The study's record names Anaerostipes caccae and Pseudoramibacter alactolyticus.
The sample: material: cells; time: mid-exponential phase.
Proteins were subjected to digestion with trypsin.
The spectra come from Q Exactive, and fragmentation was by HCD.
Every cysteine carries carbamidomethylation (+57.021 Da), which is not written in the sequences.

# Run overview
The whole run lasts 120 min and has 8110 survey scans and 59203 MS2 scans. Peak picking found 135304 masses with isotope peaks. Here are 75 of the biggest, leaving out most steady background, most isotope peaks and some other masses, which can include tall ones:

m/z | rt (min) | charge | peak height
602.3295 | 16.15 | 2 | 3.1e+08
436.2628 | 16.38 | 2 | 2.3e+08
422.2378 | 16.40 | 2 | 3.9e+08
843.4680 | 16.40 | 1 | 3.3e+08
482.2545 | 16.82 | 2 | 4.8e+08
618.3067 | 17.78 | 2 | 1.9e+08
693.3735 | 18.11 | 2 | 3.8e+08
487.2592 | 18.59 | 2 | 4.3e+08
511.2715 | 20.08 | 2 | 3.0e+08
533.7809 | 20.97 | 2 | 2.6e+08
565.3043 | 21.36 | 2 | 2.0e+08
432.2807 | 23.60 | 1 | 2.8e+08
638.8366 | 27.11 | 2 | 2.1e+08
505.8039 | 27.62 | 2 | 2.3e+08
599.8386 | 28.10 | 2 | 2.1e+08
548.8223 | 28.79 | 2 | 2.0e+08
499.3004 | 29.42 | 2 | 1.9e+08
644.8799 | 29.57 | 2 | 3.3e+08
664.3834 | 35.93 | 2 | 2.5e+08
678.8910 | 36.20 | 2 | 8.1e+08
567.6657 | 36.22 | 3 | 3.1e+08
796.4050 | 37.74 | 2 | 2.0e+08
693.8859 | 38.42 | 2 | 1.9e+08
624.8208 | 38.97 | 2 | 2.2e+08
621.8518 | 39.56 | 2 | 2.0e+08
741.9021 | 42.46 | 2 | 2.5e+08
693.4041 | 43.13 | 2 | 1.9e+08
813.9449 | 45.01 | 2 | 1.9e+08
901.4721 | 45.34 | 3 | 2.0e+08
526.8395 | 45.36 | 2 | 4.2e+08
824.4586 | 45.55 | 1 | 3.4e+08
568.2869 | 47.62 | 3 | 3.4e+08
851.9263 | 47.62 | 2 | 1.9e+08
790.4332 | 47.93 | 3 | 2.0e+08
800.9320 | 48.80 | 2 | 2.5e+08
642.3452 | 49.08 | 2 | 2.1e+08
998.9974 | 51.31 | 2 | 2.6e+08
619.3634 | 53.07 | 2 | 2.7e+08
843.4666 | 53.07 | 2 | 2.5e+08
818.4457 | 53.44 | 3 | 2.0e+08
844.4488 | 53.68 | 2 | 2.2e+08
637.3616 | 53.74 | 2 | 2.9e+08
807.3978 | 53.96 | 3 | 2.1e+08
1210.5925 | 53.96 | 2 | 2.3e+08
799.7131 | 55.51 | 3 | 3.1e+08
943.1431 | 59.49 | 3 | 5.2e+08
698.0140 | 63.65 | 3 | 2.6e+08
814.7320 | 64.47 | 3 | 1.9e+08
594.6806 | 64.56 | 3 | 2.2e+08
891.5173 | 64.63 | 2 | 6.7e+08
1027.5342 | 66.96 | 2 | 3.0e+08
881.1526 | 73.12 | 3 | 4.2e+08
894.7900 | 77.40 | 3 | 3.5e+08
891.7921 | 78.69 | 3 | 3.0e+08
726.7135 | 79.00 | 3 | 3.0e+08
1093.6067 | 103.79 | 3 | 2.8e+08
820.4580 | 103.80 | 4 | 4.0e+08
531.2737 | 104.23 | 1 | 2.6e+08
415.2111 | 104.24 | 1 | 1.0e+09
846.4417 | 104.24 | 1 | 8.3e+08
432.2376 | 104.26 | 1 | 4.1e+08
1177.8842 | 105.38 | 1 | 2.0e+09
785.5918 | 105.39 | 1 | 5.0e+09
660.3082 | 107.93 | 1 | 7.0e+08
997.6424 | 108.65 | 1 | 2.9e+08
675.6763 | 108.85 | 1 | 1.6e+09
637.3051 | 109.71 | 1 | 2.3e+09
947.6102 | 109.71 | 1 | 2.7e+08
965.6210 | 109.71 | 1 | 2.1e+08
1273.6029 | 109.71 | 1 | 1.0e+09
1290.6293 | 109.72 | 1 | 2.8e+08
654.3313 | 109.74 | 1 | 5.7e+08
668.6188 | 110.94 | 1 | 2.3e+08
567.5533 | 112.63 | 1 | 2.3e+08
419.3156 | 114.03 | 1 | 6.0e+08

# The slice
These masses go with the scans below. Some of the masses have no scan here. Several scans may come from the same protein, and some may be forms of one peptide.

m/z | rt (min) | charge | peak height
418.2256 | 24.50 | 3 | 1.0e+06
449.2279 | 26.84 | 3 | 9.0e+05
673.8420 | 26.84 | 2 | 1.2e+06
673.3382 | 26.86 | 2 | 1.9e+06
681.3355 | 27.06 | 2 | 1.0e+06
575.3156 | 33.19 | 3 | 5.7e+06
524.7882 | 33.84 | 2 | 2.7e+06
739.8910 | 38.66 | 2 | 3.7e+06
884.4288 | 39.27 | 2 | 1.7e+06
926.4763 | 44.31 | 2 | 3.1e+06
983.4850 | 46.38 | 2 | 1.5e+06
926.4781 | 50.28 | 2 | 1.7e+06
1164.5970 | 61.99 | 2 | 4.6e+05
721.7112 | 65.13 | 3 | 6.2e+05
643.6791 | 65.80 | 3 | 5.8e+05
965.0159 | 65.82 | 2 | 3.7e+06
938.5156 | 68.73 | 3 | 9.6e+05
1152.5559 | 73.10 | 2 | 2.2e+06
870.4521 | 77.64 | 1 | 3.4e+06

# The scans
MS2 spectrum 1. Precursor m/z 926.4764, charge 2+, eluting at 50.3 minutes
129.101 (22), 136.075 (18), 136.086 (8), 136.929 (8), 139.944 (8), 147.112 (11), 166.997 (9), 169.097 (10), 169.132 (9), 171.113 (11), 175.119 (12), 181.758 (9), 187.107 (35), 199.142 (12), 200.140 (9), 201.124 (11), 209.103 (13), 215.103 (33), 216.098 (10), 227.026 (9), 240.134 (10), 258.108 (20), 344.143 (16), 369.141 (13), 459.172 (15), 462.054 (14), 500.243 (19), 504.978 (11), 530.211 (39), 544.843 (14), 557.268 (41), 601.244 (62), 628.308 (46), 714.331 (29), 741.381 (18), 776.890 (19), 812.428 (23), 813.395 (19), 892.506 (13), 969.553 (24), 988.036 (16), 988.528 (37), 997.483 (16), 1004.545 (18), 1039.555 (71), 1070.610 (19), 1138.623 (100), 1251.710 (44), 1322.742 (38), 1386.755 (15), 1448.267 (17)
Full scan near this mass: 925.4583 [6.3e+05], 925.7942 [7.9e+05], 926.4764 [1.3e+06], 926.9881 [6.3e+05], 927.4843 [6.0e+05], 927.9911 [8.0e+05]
Fragment ions:
ion	m/z
y11	1138.623
y10	1039.555
b6	601.244
y6	628.308
y12	1251.710
y5	557.268
b5	530.211
y13	1322.742
a2	187.107
b2	215.103
b7	714.331
y8	812.428
y1-H2O	129.101
int DAA	258.108
y4	500.243
b8	813.395
y7	741.381
b3	344.143
b4	459.172
y1	147.112
Top candidate: DVEDAAIVLNAIAGHDTK
Confidence: very strong, 99%
Also possible: n/a

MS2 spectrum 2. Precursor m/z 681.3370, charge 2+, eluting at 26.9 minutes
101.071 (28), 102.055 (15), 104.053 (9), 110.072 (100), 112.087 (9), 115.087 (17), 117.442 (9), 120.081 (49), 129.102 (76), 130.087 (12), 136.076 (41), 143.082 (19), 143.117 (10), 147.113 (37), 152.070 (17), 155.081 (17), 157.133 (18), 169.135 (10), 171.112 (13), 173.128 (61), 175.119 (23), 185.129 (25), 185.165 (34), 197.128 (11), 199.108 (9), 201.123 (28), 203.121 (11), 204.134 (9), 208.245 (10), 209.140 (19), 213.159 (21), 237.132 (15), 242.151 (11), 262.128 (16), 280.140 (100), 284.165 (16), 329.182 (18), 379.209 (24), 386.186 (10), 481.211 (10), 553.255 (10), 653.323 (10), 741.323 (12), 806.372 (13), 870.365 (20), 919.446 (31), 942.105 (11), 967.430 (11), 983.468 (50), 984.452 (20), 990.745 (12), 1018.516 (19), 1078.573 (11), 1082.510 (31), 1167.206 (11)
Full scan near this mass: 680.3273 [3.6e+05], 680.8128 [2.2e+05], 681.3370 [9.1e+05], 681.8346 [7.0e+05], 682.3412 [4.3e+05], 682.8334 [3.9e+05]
Fragment ions:
ion	m/z
b3	280.140
imm. H	110.072
y8	983.468
imm. F	120.081
y9	1082.510
b4	379.209
y1	175.119
y7	870.365
b2	143.082
a2	115.087
b3-H2O	262.128
imm. E	102.055
y6	741.323
imm. M	104.053
imm. R-NH3	112.087
Top candidate: AAHVLESAM[+15.9949]NFR
Confidence: very strong, 99%
Also possible: n/a

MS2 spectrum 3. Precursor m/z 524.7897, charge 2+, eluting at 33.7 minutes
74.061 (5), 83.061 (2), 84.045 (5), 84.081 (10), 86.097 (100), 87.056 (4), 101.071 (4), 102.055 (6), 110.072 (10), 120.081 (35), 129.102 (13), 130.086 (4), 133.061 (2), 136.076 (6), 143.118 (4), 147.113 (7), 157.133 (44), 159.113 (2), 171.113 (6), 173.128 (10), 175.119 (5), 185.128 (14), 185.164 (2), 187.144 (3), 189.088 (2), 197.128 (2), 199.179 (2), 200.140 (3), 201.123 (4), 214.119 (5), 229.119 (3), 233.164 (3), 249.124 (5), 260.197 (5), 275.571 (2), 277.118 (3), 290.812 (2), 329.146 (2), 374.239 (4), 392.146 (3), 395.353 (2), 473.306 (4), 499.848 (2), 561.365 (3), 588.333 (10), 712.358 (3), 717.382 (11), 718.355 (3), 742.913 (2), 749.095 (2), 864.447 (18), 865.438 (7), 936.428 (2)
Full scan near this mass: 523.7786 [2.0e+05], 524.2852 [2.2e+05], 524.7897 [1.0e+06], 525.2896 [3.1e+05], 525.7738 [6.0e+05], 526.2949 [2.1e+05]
Fragment ions:
ion	m/z
imm. L/I	86.097
a2	157.133
imm. F	120.081
y7	864.447
b2	185.128
y1-H2O	129.102
y6	717.382
y5	588.333
imm. K-NH3	84.081
y1	147.113
imm. E	102.055
int VN	214.119
imm. E-H2O	84.045
int FE-CO	249.124
y2	260.197
y1-NH3	130.086
y3	374.239
imm. N	87.056
y4	473.306
int FED	392.146
int FE	277.118
int DVN	329.146
Top candidate: ALFEDVNIK
Confidence: very strong, 99%
Also possible: n/a

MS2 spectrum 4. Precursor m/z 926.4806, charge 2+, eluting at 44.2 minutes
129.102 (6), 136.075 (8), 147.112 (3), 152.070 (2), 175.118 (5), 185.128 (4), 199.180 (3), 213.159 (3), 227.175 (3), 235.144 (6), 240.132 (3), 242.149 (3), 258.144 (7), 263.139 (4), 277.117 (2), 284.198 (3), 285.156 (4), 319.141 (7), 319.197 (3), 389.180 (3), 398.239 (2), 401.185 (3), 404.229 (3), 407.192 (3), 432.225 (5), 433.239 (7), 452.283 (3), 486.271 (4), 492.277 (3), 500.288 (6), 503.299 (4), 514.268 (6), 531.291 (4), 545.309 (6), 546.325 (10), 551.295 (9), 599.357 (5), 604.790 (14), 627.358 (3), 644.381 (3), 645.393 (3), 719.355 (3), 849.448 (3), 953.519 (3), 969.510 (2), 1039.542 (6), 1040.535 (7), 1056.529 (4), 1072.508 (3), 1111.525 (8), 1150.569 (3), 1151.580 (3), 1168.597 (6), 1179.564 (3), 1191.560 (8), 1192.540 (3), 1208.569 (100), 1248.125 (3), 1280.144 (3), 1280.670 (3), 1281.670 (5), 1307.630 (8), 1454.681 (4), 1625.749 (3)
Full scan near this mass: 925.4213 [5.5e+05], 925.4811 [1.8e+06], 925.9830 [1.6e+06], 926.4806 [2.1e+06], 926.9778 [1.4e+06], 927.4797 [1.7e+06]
Fragment ions:
ion	m/z
y10	1208.569
y10^2+	604.790
y4	551.295
y11	1307.630
imm. Y	136.075
y9	1111.525
y10-NH3	1191.560
int GNF	319.141
int VY-CO	235.144
b11-H2O	1168.597
b5	545.309
int LGNF	432.225
y1	175.118
int LGN	285.156
int VY	263.139
a2	199.180
b3	284.198
y6-H2O	719.355
b6	644.381
b2	227.175
b6-NH3	627.358
y14	1625.749
b4	398.239
Top candidate: ILGNFVPPYNADVYNR
Confidence: strong, 90%
Also possible: n/a

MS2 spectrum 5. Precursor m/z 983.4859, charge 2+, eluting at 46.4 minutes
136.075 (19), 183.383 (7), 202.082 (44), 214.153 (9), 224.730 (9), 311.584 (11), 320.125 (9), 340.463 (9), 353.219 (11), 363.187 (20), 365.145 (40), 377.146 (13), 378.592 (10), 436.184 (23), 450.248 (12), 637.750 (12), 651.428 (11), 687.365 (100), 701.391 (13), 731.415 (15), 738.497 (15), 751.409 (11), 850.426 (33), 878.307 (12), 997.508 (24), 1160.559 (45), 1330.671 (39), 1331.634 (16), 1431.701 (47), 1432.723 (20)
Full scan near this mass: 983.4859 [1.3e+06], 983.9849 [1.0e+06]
Fragment ions:
ion	m/z
y7	687.365
y13	1431.701
y10	1160.559
b2	202.082
b3	365.145
y12	1330.671
y8	850.426
y9	997.508
b4	436.184
y3	363.187
imm. Y	136.075
Top candidate: SNYAVTGLYFYPAGVSEK
Confidence: very strong, 99%
Also possible: n/a

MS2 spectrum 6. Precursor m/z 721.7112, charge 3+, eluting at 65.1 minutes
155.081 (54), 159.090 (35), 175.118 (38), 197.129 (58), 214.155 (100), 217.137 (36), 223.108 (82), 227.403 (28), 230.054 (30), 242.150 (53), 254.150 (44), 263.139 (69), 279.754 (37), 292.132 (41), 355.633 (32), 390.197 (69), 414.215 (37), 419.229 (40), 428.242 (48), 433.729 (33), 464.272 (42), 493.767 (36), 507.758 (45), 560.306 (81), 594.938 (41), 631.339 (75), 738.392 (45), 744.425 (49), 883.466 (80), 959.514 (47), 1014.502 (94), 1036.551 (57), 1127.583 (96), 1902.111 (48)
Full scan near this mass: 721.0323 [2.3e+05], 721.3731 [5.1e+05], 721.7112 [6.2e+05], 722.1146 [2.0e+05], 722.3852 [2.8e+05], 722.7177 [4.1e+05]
Fragment ions:
ion	m/z
a2	214.155
b9	1127.583
b8	1014.502
y5	560.306
b7	883.466
y6	631.339
y3	390.197
b2	242.150
y7	744.425
b8^2+	507.758
b7-NH3^2+	433.729
Top candidate: QLDRIEQMLYQLAGLKEN isolated at M+1
Confidence: weak, 55%
Also possible: QLDRIEQMLYQ[+0.9840]LAGLKEN (very weak, 35%)
Either deamidation, or the instrument picked a heavier isotope.

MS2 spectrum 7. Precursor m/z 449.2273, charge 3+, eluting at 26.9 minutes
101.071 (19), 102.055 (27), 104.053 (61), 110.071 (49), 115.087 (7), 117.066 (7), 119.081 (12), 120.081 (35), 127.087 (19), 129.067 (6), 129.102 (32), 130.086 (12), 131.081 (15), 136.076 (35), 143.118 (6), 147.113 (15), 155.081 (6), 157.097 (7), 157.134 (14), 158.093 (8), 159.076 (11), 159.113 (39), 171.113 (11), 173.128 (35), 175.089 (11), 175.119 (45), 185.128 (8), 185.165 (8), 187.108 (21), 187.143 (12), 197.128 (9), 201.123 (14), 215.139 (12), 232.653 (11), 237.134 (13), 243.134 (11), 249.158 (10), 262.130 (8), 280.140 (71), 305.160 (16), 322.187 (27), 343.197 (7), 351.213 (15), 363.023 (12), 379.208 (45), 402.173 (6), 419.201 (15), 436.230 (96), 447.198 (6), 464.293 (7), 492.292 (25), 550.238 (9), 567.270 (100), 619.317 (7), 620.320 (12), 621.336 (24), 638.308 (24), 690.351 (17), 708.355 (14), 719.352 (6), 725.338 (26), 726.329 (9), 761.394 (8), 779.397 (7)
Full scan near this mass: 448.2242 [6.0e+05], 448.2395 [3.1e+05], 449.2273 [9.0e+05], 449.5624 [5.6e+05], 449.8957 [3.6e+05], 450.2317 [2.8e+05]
Relative to scan 2, the neutral mass is about 16.00 Da lighter. Shared peaks include that scan's b3, b4 and y1. Moved by the same mass: scan 2's y6 to 725.338.
Fragment ions:
ion	m/z
y4	567.270
y3	436.230
b3	280.140
imm. M	104.053
imm. H	110.071
b4	379.208
y1	175.119
imm. F	120.081
y2	322.187
imm. E	102.055
y6	725.338
b5	492.292
y5	638.308
b6	621.336
b7-H2O	690.351
y2-NH3	305.160
a4	351.213
y3-NH3	419.201
int SA-CO	131.081
int HV	237.134
int LE-CO	215.139
int SA	159.076
int LE	243.134
y4-NH3	550.238
y1-NH3	158.093
b8-H2O	761.394
b3-H2O	262.130
a2	115.087
b8	779.397
Top candidate: AAHVLESAMNFR
Confidence: very strong, 99%
Also possible: n/a

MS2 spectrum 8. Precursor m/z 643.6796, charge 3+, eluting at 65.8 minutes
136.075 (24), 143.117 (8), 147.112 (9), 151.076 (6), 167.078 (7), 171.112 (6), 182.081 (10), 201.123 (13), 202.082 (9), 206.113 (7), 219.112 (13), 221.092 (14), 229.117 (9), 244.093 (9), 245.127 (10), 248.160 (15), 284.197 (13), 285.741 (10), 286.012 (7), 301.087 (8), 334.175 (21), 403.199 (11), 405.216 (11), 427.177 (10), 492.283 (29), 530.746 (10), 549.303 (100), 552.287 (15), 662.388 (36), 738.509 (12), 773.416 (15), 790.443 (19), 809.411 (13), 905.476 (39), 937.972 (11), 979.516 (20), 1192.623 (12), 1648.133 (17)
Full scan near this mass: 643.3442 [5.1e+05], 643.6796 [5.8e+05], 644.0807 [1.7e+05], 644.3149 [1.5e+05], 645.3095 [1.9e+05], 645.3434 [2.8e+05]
Fragment ions:
ion	m/z
y5	549.303
y8	905.476
y6	662.388
y4	492.283
imm. Y	136.075
b3	334.175
y7	790.443
y2	248.160
y7-NH3	773.416
b2	221.092
int SL	201.123
int GLI	284.197
int AF	219.112
y11	1192.623
int GPFT	403.199
int PF	245.127
int DQ	244.093
int LD	229.117
y1	147.112
int GL-CO	143.117
int GL	171.112
Top candidate: YGLIAFASSLDQIGPFTK isolated at M+1
Confidence: very strong, 99%
Also possible: n/a

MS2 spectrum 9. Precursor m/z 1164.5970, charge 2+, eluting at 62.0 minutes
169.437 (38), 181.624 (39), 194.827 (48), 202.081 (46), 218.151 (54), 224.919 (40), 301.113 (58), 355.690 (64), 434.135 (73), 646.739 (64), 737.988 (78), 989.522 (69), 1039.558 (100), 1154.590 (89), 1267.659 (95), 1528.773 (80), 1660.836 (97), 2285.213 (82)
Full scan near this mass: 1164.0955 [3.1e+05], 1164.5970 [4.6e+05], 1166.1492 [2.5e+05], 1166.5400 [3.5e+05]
Fragment ions:
ion	m/z
y10	1039.558
y12	1267.659
y11	1154.590
int DGQ	301.113
y2	218.151
Top candidate: SLDGQLDAFLLDHTAQALEAAK isolated at M+1
Confidence: weak, 60%
Also possible: n/a

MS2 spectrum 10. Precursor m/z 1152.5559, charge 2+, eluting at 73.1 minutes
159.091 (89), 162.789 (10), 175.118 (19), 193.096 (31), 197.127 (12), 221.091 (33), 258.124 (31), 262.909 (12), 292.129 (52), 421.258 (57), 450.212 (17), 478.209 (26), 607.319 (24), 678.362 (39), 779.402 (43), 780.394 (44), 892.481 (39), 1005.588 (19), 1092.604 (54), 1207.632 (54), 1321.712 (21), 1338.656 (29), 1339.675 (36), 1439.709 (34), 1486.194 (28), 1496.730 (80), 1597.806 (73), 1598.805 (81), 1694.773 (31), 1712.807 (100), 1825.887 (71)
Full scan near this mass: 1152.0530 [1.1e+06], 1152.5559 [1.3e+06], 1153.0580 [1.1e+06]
Fragment ions:
ion	m/z
y16	1712.807
imm. W	159.091
y15 isotope	1598.805
y14	1496.730
y15	1597.806
y17	1825.887
y3	421.258
y11	1207.632
y10	1092.604
b3	292.129
y7	779.402
y6	678.362
y8	892.481
y13	1439.709
b2	221.091
int AW	258.124
a2	193.096
y16-H2O	1694.773
y12	1338.656
b4	478.209
y5	607.319
y9	1005.588
y1	175.118
a4	450.212
Top candidate: GYAWLDTGTMDSLLTAADFVR isolated at M+1
Confidence: very strong, 99%
Also possible: n/a

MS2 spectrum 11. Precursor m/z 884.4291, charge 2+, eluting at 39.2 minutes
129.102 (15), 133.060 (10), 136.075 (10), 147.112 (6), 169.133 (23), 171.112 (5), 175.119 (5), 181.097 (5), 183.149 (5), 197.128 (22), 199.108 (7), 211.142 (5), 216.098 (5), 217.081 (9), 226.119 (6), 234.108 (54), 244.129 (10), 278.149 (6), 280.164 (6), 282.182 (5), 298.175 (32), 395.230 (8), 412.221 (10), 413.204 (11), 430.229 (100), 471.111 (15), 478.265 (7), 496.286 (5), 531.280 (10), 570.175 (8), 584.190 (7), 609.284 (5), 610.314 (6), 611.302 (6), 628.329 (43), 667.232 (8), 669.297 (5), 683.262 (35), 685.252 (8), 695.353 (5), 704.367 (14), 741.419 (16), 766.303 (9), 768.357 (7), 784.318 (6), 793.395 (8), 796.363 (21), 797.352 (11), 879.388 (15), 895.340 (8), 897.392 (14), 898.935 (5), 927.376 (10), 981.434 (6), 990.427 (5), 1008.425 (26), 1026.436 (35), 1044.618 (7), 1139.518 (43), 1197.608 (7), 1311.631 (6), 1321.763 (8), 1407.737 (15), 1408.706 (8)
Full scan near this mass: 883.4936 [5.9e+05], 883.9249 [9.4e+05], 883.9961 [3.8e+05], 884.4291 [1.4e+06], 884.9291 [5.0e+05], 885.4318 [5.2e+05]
Fragment ions: -
Top candidate: unknown

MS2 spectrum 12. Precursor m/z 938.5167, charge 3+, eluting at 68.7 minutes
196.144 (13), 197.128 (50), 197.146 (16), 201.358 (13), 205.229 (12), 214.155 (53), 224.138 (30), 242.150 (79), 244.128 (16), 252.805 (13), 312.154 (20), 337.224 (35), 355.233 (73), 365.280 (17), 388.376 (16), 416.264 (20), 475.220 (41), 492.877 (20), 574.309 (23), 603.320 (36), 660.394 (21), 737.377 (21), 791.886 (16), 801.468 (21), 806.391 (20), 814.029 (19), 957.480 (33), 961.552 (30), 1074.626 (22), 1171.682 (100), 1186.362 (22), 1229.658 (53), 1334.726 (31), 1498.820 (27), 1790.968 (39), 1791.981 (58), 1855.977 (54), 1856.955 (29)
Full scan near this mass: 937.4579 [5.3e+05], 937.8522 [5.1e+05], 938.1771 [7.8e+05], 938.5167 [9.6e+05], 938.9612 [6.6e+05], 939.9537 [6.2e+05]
Fragment ions:
ion	m/z
y11	1171.682
b2	242.150
b3	355.233
a2	214.155
int PV	197.128
int PVYD	475.220
b3-H2O	337.224
y12	1334.726
b2-H2O	224.138
y9	961.552
y10	1074.626
y6	660.394
y4	416.264
int DK	244.128
Top candidate: QLLPVYDKPM[+15.9949]IYYPLSTLMLAGIR isolated at M+2
Confidence: moderate, 75%
Also possible: QLLPVYDKP[+15.9949]MIYYPLSTLMLAGIR isolated at M+2 (very weak, 5%); QLLP[+15.9949]VYDKPMIYYPLSTLMLAGIR isolated at M+2 (very weak, 5%)
The fragments leave the site open.

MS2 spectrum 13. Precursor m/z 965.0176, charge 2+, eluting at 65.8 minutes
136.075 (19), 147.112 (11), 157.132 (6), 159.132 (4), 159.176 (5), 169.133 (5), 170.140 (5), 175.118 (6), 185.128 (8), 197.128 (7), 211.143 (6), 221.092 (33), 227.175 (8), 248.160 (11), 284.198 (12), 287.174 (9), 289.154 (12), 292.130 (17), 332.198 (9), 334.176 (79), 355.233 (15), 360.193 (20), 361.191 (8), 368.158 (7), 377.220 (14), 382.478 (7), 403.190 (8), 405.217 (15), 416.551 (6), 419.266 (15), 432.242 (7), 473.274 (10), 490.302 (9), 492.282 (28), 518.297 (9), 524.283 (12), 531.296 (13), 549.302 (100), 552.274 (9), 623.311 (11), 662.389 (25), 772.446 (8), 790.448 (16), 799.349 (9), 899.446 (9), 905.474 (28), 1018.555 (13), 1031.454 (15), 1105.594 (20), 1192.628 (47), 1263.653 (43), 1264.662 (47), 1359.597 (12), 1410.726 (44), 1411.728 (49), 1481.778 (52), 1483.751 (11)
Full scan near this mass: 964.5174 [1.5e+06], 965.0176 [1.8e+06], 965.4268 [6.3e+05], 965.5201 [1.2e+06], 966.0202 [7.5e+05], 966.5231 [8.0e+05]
Fragment ions:
ion	m/z
y5	549.302
b3	334.176
y14	1481.778
y13 isotope	1411.728
y11	1192.628
y12 isotope	1264.662
y13	1410.726
y12	1263.653
b2	221.092
y4	492.282
y8	905.474
y6	662.389
y10	1105.594
imm. Y	136.075
y7	790.448
int GLIA	355.233
y3-H2O	377.220
y5-H2O	531.296
y9	1018.555
int GLI	284.198
y2	248.160
y1	147.112
a5	490.302
int IAF	332.198
b5	518.297
int LI	227.175
int IA	185.128
int IA-CO	157.132
Top candidate: YGLIAFASSLDQIGPFTK isolated at M+1
Confidence: very strong, 99%
Also possible: n/a

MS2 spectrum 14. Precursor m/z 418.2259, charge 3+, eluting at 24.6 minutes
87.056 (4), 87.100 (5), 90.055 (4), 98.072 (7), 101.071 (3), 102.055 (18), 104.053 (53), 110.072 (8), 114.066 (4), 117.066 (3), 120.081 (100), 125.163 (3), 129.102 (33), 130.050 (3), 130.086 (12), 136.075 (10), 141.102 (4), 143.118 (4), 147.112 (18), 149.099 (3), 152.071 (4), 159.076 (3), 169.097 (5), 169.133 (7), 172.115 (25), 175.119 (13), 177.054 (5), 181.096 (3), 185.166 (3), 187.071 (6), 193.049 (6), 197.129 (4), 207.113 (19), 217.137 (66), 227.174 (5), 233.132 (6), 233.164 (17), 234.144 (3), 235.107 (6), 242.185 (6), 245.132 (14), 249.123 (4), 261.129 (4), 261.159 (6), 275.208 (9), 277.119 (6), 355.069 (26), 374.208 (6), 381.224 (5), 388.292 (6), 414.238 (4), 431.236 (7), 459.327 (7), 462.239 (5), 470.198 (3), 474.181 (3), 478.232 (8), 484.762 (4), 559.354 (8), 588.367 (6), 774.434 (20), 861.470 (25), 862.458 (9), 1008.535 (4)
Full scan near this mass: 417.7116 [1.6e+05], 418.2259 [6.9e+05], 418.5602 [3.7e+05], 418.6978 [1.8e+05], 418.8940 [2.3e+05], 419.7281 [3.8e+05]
Fragment ions:
ion	m/z
imm. F	120.081
a2	217.137
imm. M	104.053
y1-H2O	129.102
y8	861.470
y7	774.434
int FS-CO	207.113
y1	147.112
imm. E	102.055
int LF-CO	233.164
b2	245.132
y1-NH3	130.086
y2	275.208
y4	459.327
y8^2+	431.236
y5	588.367
int LF	261.159
int FS	235.107
y3	388.292
int LK	242.185
int GE	187.071
y9	1008.535
int GE-CO	159.076
Top candidate: MLFSGEEALKK
Confidence: very strong, 99%
Also possible: n/a

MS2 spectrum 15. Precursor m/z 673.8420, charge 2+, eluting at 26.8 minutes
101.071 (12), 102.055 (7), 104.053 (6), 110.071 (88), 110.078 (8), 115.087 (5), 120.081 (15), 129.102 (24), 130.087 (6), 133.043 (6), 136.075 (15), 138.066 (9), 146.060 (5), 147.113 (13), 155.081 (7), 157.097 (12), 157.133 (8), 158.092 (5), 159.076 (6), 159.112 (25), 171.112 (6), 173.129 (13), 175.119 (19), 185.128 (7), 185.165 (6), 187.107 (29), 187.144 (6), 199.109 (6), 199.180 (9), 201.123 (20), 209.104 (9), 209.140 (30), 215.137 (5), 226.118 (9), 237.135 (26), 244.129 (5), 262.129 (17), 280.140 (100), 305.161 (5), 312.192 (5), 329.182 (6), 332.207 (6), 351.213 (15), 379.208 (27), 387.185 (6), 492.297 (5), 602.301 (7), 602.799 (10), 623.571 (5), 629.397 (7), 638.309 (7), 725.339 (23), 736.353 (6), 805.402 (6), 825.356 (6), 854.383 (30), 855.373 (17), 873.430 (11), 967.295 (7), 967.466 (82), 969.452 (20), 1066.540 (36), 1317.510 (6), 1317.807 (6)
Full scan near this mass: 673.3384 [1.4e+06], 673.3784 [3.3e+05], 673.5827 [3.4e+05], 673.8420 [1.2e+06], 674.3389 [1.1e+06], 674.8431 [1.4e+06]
Fragment ions:
ion	m/z
b3	280.140
imm. H	110.071
y8	967.466
y9	1066.540
y7	854.383
int HV-CO	209.140
b4	379.208
int HV	237.135
y6	725.339
y1	175.119
b3-H2O	262.129
a4	351.213
imm. F	120.081
y10^2+ isotope	602.799
int AH	209.104
y5	638.309
imm. E	102.055
y10^2+	602.301
int SA	159.076
imm. M	104.053
b5	492.297
a2	115.087
y1-NH3	158.092
y2-NH3	305.161
Top candidate: AAHVLESAMNFR isolated at M+1
Confidence: very strong, 99%
Also possible: n/a

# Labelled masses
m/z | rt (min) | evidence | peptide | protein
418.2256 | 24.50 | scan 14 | MLFSGEEALKK | ABC transporter, ATP-binding protein (B0MJ57)
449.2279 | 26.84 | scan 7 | AAHVLESAMNFR | gatA
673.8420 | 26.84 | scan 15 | AAHVLESAMNFR isolated at M+1 | gatA
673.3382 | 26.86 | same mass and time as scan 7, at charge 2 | AAHVLESAMNFR | gatA
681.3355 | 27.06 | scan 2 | AAHVLESAM[+15.9949]NFR | gatA
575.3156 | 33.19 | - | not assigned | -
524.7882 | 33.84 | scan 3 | ALFEDVNIK | ABC transporter, ATP-binding protein (B0MJ57)
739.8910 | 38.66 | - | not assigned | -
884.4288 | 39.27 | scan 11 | not assigned | -
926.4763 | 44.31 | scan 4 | ILGNFVPPYNADVYNR | gatA
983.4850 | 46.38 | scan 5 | SNYAVTGLYFYPAGVSEK | rfbA
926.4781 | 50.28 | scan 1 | DVEDAAIVLNAIAGHDTK | gatA
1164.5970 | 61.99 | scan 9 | SLDGQLDAFLLDHTAQALEAAK isolated at M+1 (uncertain) | gatA, if the peptide is right
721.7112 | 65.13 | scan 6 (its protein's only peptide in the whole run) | QLDRIEQMLYQLAGLKEN isolated at M+1 (uncertain) | Uncharacterized protein (E6MEB8) (rests on one peptide)
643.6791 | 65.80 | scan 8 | YGLIAFASSLDQIGPFTK isolated at M+1 | gatA
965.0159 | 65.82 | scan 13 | YGLIAFASSLDQIGPFTK isolated at M+1 | gatA
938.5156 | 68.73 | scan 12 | QLLPVYDKPM[+15.9949]IYYPLSTLMLAGIR isolated at M+2 (site uncertain) | rfbA
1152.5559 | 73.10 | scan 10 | GYAWLDTGTMDSLLTAADFVR isolated at M+1 | rfbA
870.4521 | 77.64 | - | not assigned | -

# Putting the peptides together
- Scans 1, 2, 4, 7, 8, 13 and 15: 4 peptides of Glutamyl-tRNA(Gln) amidotransferase subunit A (gatA, E6MEU2). These scans cover residues 92-107, 198-233 and 466-477 of its 483 residues. Scan 9 may belong here too.
- Scans 3 and 14: 2 peptides of ABC transporter, ATP-binding protein (ANACAC_03662, B0MJ57, Anaerostipes caccae). These scans cover residues 15-23 and 424-434 of its 541 residues.
- Scans 5, 10 and 12: 3 peptides of Glucose-1-phosphate thymidylyltransferase (rfbA, E6MDK4). These scans cover residues 24-47, 168-185 and 220-240 of its 294 residues.